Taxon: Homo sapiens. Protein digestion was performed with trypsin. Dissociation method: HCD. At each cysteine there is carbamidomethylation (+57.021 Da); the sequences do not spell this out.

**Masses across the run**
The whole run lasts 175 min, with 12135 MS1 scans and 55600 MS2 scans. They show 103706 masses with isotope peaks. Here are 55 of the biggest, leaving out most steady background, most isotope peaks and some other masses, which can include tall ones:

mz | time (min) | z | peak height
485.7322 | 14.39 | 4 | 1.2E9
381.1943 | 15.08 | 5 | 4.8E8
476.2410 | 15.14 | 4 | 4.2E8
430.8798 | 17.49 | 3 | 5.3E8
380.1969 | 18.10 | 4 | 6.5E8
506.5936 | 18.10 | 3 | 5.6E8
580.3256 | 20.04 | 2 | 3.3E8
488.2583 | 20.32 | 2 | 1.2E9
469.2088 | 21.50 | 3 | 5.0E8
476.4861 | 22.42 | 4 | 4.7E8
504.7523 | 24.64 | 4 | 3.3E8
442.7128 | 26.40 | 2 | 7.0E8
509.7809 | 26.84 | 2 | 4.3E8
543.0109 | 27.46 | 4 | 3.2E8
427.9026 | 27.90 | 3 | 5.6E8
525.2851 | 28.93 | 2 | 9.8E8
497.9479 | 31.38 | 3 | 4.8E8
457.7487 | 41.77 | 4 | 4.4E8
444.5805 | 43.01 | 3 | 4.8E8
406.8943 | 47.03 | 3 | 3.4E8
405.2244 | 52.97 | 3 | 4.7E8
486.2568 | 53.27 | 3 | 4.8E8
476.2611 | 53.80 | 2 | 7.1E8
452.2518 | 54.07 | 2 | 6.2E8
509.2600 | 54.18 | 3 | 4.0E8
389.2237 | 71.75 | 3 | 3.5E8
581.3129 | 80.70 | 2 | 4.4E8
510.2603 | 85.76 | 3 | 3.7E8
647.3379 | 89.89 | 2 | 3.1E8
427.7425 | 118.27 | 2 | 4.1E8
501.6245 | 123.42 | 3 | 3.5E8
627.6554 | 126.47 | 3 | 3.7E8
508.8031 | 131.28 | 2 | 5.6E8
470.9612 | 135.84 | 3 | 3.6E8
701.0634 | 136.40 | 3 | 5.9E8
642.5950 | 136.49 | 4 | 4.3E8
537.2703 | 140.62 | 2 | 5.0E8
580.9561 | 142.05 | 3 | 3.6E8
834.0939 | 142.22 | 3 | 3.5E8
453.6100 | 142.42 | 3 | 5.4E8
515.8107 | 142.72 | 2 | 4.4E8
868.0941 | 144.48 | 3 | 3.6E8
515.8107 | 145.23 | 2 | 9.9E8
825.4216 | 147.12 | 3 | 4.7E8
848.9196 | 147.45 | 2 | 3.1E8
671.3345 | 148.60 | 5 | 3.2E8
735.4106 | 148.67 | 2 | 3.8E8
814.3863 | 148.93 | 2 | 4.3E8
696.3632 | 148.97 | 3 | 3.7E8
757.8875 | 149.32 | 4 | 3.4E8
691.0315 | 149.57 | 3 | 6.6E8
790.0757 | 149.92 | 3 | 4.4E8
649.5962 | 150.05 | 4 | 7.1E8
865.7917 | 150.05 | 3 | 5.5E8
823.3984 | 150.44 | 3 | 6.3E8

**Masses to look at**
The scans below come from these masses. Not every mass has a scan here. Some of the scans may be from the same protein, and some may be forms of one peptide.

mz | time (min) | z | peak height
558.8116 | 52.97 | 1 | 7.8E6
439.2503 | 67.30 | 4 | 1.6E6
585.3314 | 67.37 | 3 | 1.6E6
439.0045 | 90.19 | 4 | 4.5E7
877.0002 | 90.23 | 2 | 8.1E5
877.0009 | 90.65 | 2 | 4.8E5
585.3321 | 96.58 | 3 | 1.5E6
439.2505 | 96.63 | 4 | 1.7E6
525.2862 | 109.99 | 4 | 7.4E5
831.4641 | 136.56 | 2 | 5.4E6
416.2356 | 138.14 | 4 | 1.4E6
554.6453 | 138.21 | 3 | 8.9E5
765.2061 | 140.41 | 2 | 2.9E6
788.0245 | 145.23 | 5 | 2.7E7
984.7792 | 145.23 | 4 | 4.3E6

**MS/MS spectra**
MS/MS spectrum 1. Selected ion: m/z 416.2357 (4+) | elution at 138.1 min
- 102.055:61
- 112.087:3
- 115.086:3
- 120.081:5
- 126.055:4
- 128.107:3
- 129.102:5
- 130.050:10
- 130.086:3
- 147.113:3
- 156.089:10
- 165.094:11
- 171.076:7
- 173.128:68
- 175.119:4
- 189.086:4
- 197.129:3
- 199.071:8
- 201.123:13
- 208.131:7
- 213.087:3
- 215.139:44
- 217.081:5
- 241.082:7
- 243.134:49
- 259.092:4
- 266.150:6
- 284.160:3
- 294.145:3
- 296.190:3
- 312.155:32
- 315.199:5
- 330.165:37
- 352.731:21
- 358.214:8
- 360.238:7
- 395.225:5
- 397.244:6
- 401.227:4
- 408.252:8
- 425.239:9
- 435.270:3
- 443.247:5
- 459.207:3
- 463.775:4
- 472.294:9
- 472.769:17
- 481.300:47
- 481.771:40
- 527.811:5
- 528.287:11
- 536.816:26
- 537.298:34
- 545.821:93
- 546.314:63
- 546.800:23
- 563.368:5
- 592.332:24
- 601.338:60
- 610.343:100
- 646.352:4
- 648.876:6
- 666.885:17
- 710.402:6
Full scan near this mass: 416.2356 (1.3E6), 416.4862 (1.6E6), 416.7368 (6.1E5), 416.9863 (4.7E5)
Interpretation: IESLEEEIRFLRK
Confidence: 99%
Other candidates: -
Annotation: 147.113 y1; 563.368 y4; 360.238 y5^2; 481.300 y7^2; 545.821 y8^2; 610.343 y9^2; 666.885 y10^2; 710.402 y11^2; 243.134 b2; 330.165 b3; 443.247 b4; 129.102 y1-H2O; 130.086 y1-NH3; 472.294 y7-H2O^2; 536.816 y8-H2O^2; 601.338 y9-H2O^2; 312.155 b3-H2O; 425.239 b4-H2O; 215.139 a2; 173.128 int. SL-CO; 189.086 int. ES-CO; 199.071 int. ES-H2O; 201.123 int. SL; 217.081 int. ES; 241.082 int. EE-H2O; 259.092 int. EE; 459.207 int. ESLE; 102.055 E immonium; 112.087 R-NH3 immonium; 120.081 F immonium

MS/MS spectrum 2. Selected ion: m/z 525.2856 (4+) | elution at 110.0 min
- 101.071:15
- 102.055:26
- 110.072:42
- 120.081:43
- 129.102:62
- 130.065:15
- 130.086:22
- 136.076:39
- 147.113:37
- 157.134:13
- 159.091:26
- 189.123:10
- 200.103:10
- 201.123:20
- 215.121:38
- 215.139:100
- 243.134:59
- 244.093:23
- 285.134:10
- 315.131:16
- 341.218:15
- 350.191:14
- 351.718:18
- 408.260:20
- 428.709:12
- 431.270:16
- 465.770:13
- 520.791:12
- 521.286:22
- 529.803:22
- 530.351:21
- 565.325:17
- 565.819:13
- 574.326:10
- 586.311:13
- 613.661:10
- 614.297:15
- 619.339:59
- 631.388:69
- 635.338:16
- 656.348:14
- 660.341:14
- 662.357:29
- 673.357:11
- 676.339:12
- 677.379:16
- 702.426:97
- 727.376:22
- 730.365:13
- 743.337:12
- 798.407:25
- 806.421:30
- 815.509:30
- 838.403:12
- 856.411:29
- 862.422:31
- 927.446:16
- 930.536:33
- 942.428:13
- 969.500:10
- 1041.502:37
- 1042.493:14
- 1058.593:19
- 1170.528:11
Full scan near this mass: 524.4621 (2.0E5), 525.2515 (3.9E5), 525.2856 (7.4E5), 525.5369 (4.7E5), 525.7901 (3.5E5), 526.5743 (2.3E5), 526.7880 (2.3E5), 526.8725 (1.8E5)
Interpretation: LEVERDNLAQDLATVRQK
Confidence: 99%
Other candidates: -
Annotation: 147.113 y1; 431.270 y3; 530.351 y4; 631.388 y5; 702.426 y6; 351.718 y6^2; 815.509 y7; 408.260 y7^2; 930.536 y8; 465.770 y8^2; 1058.593 y9; 529.803 y9^2; 565.325 y10^2; 586.311 y15^3; 619.339 y16^3; 662.357 y17^3; 243.134 b2; 856.411 b7; 428.709 b7^2; 969.500 b8; 129.102 y1-H2O; 130.086 y1-NH3; 521.286 y9-NH3^2; 838.403 b7-H2O; 215.139 a2; 520.791 precursor-H2O^4; 200.103 int. AQ; 201.123 int. TV; 244.093 int. QD; 315.131 int. AQD; 101.071 Q immonium; 102.055 E immonium

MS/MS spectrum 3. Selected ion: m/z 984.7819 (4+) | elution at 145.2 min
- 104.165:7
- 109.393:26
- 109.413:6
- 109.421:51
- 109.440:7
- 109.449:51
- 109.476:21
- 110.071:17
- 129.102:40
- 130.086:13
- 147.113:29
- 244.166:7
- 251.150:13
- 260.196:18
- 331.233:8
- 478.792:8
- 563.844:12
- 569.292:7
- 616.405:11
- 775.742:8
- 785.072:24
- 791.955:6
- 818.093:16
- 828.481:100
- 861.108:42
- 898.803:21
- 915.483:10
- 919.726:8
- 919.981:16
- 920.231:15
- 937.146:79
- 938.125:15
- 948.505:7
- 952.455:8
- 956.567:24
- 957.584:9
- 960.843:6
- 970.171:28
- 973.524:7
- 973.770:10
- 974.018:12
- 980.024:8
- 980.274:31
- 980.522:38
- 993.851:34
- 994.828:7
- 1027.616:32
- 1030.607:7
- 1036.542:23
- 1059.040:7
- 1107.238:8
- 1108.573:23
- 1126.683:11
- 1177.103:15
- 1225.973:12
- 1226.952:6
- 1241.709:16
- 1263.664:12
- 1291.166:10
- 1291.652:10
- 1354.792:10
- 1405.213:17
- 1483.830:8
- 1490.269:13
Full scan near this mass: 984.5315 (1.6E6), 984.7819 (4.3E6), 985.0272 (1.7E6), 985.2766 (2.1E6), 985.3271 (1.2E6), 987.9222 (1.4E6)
Interpretation: IHEEEVRELQEQLARQQVHVELDVAKPDLTAALK picked at isotope +1
Confidence: 90%
Other candidates: -
Annotation: 147.113 y1; 260.196 y2; 331.233 y3; 616.405 y6; 828.481 y8; 956.567 y9; 478.792 y9^2; 1027.616 y10; 1126.683 y11; 563.844 y11^2; 1241.709 y12; 1354.792 y13; 1483.830 y14; 791.955 y15^2; 251.150 b2; 1059.040 b17^2; 1108.573 b18^2; 1177.103 b19^2; 785.072 b19^3; 818.093 b20^3; 1291.166 b21^2; 861.108 b21^3; 898.803 b22^3; 1405.213 b23^2; 937.146 b23^3; 970.171 b24^3; 1490.269 b25^2; 993.851 b25^3; 1036.542 b26^3; 1107.238 b28^3; 1225.973 b32^3; 1263.664 b33^3; 129.102 y1-H2O; 130.086 y1-NH3; 980.024 precursor-H2O^4; 980.274 precursor-NH3^4; 569.292 int. PDLTAA; 110.071 H immonium; 980.522 precursor-NH3^4 13C

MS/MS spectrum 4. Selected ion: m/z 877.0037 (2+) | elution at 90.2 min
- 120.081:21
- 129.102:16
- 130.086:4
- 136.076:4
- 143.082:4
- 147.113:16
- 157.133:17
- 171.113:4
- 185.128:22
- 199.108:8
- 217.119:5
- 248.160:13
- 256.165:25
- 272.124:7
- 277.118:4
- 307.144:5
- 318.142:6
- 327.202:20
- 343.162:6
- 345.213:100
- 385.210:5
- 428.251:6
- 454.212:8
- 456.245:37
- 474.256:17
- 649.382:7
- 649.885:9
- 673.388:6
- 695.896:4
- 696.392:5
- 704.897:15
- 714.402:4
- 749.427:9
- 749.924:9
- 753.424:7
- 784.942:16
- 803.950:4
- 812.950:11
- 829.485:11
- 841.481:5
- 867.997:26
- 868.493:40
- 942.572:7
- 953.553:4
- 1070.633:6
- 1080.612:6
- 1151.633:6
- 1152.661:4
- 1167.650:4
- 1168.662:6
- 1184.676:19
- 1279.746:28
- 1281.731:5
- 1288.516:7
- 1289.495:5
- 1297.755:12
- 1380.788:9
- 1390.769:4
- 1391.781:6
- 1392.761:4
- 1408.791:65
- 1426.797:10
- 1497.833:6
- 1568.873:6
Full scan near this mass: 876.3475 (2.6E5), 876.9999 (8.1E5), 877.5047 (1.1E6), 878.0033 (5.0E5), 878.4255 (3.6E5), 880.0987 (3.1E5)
Interpretation: ALAAELNQLRAKEPTK
Confidence: 99%
Other candidates: -
Annotation: 147.113 y1; 248.160 y2; 345.213 y3; 474.256 y4; 673.388 y6; 829.485 y7; 942.572 y8; 1070.633 y9; 1184.676 y10; 1297.755 y11; 649.382 y11^2; 1426.797 y12; 1497.833 y13; 749.427 y13^2; 1568.873 y14; 784.942 y14^2; 841.481 y15^2; 185.128 b2; 256.165 b3; 327.202 b4; 456.245 b5; 1080.612 b10; 1279.746 b12; 1408.791 b13; 704.897 b13^2; 753.424 b14^2; 803.950 b15^2; 129.102 y1-H2O; 130.086 y1-NH3; 1167.650 y10-NH3; 1390.769 b13-H2O; 695.896 b13-H2O^2; 157.133 a2; 428.251 a5; 1380.788 a13; 867.997 precursor-H2O^2; 868.493 precursor-NH3^2; 143.082 int. AA; 171.113 int. PT-CO; 199.108 int. PT; 272.124 int. AAE; 385.210 int. LAAE; 649.885 y11^2 13C; 696.392 b13-H2O^2 13C; 749.924 y13^2 13C; 1391.781 b13-H2O 13C

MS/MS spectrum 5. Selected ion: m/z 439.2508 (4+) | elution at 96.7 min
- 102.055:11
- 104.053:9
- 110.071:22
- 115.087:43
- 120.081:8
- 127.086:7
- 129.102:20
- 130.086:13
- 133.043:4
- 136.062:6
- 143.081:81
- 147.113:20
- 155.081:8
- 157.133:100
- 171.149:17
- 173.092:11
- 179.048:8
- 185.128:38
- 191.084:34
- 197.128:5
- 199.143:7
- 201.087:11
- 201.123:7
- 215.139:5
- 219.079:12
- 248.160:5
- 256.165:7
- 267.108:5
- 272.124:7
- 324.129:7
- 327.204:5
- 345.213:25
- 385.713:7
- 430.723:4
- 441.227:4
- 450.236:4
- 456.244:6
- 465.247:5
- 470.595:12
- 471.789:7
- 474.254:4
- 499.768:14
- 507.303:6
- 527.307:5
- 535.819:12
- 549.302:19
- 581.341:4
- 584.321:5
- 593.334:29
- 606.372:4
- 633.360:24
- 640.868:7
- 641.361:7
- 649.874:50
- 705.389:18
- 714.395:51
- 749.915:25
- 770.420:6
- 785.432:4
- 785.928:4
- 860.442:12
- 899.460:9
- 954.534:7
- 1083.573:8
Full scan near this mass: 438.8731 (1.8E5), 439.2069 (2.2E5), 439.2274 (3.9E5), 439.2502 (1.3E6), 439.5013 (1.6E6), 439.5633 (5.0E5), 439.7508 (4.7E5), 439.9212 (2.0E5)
Against scan 4, the neutral mass is about 0.98 Da heavier. Recurring here: that scan's b2, b3, b4, b5, y1, y2, y3 and y4. Shifted by that mass, divided by the ion's charge: that scan's b13^2 to 705.389, y11^2 to 649.874, y13^2 to 749.915, y14^2 to 785.432.
Interpretation: ALAAELN(deam)QLRAKEPTK
Confidence: 98%
Other candidates: -
Annotation: 147.113 y1; 248.160 y2; 345.213 y3; 474.254 y4; 471.789 y8^2; 535.819 y9^2; 593.334 y10^2; 649.874 y11^2; 714.395 y12^2; 749.915 y13^2; 785.432 y14^2; 185.128 b2; 256.165 b3; 327.204 b4; 456.244 b5; 640.868 b12^2; 705.389 b13^2; 470.595 b13^3; 129.102 y1-H2O; 130.086 y1-NH3; 527.307 y9-NH3^2; 584.321 y10-H2O^2; 641.361 y11-NH3^2; 157.133 a2; 115.087 int. AA-CO; 143.081 int. AA; 173.092 int. AE-CO; 201.087 int. AE; 272.124 int. AAE; 102.055 E immonium; 785.928 y14^2 13C

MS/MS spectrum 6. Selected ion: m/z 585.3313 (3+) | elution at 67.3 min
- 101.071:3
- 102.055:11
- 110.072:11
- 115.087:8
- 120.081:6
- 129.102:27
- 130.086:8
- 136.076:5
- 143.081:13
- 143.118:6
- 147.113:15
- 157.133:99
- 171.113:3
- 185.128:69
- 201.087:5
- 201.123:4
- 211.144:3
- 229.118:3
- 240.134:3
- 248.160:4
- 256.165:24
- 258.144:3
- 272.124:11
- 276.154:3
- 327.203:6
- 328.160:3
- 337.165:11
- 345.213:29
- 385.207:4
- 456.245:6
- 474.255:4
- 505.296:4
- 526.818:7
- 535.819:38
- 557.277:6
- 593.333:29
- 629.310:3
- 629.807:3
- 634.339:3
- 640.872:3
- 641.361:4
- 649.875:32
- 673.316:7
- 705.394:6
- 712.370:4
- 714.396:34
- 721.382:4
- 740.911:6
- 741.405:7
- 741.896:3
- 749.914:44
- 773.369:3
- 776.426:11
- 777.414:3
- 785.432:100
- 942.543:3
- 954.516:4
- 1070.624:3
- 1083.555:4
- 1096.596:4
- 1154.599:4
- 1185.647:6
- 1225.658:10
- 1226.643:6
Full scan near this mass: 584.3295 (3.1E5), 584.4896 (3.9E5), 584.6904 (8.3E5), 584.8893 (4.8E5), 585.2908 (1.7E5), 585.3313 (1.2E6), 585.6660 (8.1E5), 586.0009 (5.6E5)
The same neutral mass as scan 5, in a different charge state, but 29 min earlier. Shared peaks include that scan's y3, y4, y9^2, y10^2, y11^2, y12^2, y13^2 and y14^2.
Interpretation: ALAAELN(deam)QLRAKEPTK
Confidence: 99%
Other candidates: -
Annotation: 147.113 y1; 248.160 y2; 345.213 y3; 474.255 y4; 1070.624 y9; 535.819 y9^2; 1185.647 y10; 593.333 y10^2; 649.875 y11^2; 714.396 y12^2; 749.914 y13^2; 785.432 y14^2; 185.128 b2; 256.165 b3; 327.203 b4; 456.245 b5; 640.872 b12^2; 705.394 b13^2; 129.102 y1-H2O; 130.086 y1-NH3; 229.118 y4-NH3^2; 526.818 y9-H2O^2; 641.361 y11-NH3^2; 740.911 y13-H2O^2; 741.405 y13-NH3^2; 776.426 y14-H2O^2; 157.133 a2; 115.087 int. AA-CO; 143.081 int. AA; 201.087 int. AE; 240.134 int. KE-H2O; 258.144 int. KE; 272.124 int. AAE; 385.207 int. LAAE; 101.071 Q immonium; 102.055 E immonium

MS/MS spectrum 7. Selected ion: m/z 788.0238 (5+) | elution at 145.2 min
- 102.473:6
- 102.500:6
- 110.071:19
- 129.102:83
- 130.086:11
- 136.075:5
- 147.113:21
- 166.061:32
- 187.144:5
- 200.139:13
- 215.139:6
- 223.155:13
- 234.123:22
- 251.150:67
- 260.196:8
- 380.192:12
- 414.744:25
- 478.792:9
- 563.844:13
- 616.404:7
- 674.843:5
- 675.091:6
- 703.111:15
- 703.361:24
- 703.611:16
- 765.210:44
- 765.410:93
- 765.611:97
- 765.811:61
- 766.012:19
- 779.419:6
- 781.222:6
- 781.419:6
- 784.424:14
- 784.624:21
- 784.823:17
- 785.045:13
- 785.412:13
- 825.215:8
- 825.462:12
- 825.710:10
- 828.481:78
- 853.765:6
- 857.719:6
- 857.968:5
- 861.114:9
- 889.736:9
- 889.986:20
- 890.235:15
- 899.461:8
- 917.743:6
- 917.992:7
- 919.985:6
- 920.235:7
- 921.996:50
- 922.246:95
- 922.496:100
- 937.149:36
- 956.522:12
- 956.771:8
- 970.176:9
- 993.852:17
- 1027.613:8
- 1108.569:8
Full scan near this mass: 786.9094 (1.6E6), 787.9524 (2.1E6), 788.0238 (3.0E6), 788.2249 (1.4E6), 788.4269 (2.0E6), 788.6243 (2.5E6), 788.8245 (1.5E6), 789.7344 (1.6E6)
Interpretation: IHEEEVRELQEQLARQQVHVELDVAKPDLTAALK picked at isotope +1
Confidence: 80%
Other candidates: -
Annotation: 147.113 y1; 260.196 y2; 616.404 y6; 828.481 y8; 414.744 y8^2; 478.792 y9^2; 1027.613 y10; 563.844 y11^2; 765.210 y33^5; 251.150 b2; 380.192 b3; 1108.569 b18^2; 861.114 b21^3; 937.149 b23^3; 970.176 b24^3; 993.852 b25^3; 129.102 y1-H2O; 130.086 y1-NH3; 223.155 a2; 784.424 precursor-NH3^5; 110.071 H immonium; 765.410 y33^5 13C; 765.611 y33^5 13C2; 765.811 y33^5 13C3; 784.624 precursor-NH3^5 13C; 784.823 precursor-NH3^5 13C2

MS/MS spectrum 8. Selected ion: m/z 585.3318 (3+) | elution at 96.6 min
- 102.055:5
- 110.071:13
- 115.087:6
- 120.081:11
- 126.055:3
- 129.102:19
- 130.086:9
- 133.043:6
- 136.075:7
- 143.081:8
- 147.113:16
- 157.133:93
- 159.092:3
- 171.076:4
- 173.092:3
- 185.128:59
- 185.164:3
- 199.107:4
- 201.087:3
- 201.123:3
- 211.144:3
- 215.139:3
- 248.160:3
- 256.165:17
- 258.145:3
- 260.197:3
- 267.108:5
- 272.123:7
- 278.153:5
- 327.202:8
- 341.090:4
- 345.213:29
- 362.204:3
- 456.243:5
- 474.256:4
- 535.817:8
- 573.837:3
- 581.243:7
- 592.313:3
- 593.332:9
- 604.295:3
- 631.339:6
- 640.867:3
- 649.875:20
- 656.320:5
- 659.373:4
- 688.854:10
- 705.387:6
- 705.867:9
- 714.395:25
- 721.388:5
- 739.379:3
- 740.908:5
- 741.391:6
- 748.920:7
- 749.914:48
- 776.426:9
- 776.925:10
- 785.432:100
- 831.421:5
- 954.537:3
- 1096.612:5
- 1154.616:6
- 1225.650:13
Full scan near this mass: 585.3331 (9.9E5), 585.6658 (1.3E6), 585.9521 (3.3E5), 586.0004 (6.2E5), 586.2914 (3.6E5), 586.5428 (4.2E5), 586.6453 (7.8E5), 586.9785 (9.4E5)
The same neutral mass as scan 5, at another charge and at about the same time. Recurring here: that scan's y3, y4, y9^2, y10^2, y11^2, y12^2, y13^2 and y14^2.
Interpretation: ALAAELN(deam)QLRAKEPTK
Confidence: 95%
Other candidates: -
Annotation: 147.113 y1; 248.160 y2; 345.213 y3; 474.256 y4; 535.817 y9^2; 593.332 y10^2; 649.875 y11^2; 714.395 y12^2; 749.914 y13^2; 785.432 y14^2; 185.128 b2; 256.165 b3; 327.202 b4; 456.243 b5; 640.867 b12^2; 705.387 b13^2; 129.102 y1-H2O; 130.086 y1-NH3; 740.908 y13-H2O^2; 776.426 y14-H2O^2; 776.925 y14-NH3^2; 157.133 a2; 115.087 int. AA-CO; 143.081 int. AA; 173.092 int. AE-CO; 199.107 int. PT; 201.087 int. AE; 258.145 int. KE; 272.123 int. AAE; 102.055 E immonium

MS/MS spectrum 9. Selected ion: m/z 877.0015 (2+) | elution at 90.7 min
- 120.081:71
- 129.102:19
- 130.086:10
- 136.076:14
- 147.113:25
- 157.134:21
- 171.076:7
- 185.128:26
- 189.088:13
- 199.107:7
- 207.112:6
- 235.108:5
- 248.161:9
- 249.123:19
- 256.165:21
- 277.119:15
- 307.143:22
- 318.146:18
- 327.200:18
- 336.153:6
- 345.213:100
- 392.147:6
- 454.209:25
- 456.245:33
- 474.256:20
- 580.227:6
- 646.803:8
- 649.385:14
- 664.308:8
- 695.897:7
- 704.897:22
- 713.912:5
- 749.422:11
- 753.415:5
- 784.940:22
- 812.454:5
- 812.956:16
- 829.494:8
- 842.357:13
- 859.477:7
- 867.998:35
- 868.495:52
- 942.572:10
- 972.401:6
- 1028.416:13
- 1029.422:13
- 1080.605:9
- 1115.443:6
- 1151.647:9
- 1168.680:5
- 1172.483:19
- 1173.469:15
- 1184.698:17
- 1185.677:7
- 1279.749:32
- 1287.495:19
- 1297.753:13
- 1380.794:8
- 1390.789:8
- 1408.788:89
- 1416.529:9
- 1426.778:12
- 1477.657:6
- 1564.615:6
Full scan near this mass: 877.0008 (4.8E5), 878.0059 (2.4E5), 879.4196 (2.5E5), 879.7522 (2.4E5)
Same precursor as scan 4. Recurring here: that scan's y3, y4, y7, y8, y11, y11^2, y13^2 and y14^2.
Interpretation: ALAAELNQLRAKEPTK
Confidence: 99%
Other candidates: -
Annotation: 147.113 y1; 248.161 y2; 345.213 y3; 474.256 y4; 829.494 y7; 942.572 y8; 1297.753 y11; 649.385 y11^2; 713.912 y12^2; 749.422 y13^2; 784.940 y14^2; 185.128 b2; 256.165 b3; 327.200 b4; 456.245 b5; 1080.605 b10; 1151.647 b11; 1279.749 b12; 1408.788 b13; 704.897 b13^2; 753.415 b14^2; 129.102 y1-H2O; 130.086 y1-NH3; 812.454 y7-NH3; 1390.789 b13-H2O; 695.897 b13-H2O^2; 157.134 a2; 1380.794 a13; 867.998 precursor-H2O^2; 868.495 precursor-NH3^2; 199.107 int. PT
Probably mixed in: TSFEDGSGECEVFCK [z=2] - 189.088 b2; 307.143 y2; 336.153 b3; 454.209 y3; 580.227 b5; 842.357 y6; 1028.416 y8; 1115.443 y9; 1287.495 y11

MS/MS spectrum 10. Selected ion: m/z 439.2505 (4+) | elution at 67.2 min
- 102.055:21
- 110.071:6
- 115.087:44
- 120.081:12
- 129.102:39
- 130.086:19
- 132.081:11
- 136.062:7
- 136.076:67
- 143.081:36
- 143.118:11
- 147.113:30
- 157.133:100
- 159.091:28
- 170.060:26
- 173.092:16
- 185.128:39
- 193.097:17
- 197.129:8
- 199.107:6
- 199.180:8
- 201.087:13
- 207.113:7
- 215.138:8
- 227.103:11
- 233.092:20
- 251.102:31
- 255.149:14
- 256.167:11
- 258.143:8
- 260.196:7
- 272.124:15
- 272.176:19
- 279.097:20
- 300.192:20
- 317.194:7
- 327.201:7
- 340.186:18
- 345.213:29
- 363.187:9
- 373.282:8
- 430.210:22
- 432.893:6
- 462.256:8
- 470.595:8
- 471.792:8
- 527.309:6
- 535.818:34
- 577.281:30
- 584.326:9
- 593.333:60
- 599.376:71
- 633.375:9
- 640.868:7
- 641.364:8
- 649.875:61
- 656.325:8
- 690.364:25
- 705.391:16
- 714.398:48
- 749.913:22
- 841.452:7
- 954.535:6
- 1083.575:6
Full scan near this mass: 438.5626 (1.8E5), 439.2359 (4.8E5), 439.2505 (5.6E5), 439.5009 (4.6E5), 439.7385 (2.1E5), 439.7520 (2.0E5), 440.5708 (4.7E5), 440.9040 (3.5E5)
The same neutral mass as scan 8, at another charge, but 29 min earlier. Recurring here: that scan's b13^2, y1, y3, y9^2, y10^2, y11^2, y12^2 and y13^2.
Interpretation: ALAAELN(deam)QLRAKEPTK
Confidence: 98%
Other candidates: -
Annotation: 147.113 y1; 345.213 y3; 471.792 y8^2; 535.818 y9^2; 593.333 y10^2; 649.875 y11^2; 714.398 y12^2; 749.913 y13^2; 185.128 b2; 256.167 b3; 327.201 b4; 640.868 b12^2; 705.391 b13^2; 470.595 b13^3; 129.102 y1-H2O; 130.086 y1-NH3; 527.309 y9-NH3^2; 584.326 y10-H2O^2; 641.364 y11-NH3^2; 157.133 a2; 272.124 int. AAE; 102.055 E immonium

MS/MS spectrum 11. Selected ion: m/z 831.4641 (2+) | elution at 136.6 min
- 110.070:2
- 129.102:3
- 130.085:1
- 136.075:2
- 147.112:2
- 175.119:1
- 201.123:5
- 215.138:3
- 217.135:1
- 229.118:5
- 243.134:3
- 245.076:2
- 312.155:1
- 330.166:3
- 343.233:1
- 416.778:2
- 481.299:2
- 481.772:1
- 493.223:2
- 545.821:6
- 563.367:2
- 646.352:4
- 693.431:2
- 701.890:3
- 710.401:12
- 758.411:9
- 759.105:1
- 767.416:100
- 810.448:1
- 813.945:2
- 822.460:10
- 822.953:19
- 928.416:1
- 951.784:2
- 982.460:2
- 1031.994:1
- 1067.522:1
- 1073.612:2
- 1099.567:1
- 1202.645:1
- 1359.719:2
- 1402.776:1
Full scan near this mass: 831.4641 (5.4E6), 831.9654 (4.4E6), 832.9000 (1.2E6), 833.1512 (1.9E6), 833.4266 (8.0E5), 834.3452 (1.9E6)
Same neutral mass as scan 1, at another charge, but 2 min earlier. Shared peaks include that scan's b2, b3, y1, y4, y7^2, y8^2 and y11^2.
Interpretation: IESLEEEIRFLRK
Confidence: 99%
Other candidates: -
Annotation: 147.112 y1; 563.367 y4; 416.778 y6^2; 481.299 y7^2; 545.821 y8^2; 710.401 y11^2; 243.134 b2; 330.166 b3; 1099.567 b9; 1359.719 b11; 758.411 b12^2; 129.102 y1-H2O; 130.085 y1-NH3; 1073.612 y8-NH3; 1202.645 y9-NH3; 1402.776 y11-NH3; 701.890 y11-NH3^2; 312.155 b3-H2O; 215.138 a2; 822.460 precursor-H2O^2; 822.953 precursor-NH3^2

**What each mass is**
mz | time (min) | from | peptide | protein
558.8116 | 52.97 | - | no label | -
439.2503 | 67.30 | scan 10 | ALAAELN(deam)QLRAKEPTK | GFAP
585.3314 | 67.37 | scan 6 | ALAAELN(deam)QLRAKEPTK | GFAP
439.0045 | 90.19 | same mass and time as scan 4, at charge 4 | ALAAELNQLRAKEPTK | GFAP
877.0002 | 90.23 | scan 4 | ALAAELNQLRAKEPTK | GFAP
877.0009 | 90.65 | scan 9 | ALAAELNQLRAKEPTK | GFAP
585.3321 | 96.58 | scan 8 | ALAAELN(deam)QLRAKEPTK | GFAP
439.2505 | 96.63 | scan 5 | ALAAELN(deam)QLRAKEPTK | GFAP
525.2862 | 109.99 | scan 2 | LEVERDNLAQDLATVRQK | GFAP
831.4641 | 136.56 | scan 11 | IESLEEEIRFLRK | GFAP
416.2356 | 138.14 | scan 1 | IESLEEEIRFLRK | GFAP
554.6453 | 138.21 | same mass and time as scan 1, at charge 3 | IESLEEEIRFLRK | GFAP
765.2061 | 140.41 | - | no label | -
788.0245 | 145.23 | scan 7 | IHEEEVRELQEQLARQQVHVELDVAKPDLTAALK picked at isotope +1 (uncertain) | GFAP, if the peptide is right
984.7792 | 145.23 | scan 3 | IHEEEVRELQEQLARQQVHVELDVAKPDLTAALK picked at isotope +1 | GFAP

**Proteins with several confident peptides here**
- Scans 1, 2, 3, 4, 5, 6, 8, 9, 10 and 11: 4 peptides of Glial fibrillary acidic protein (GFAP, P14136). These scans cover residues 96-111, 137-154 and 190-236 of its 432 residues. Scan 7 may belong here too.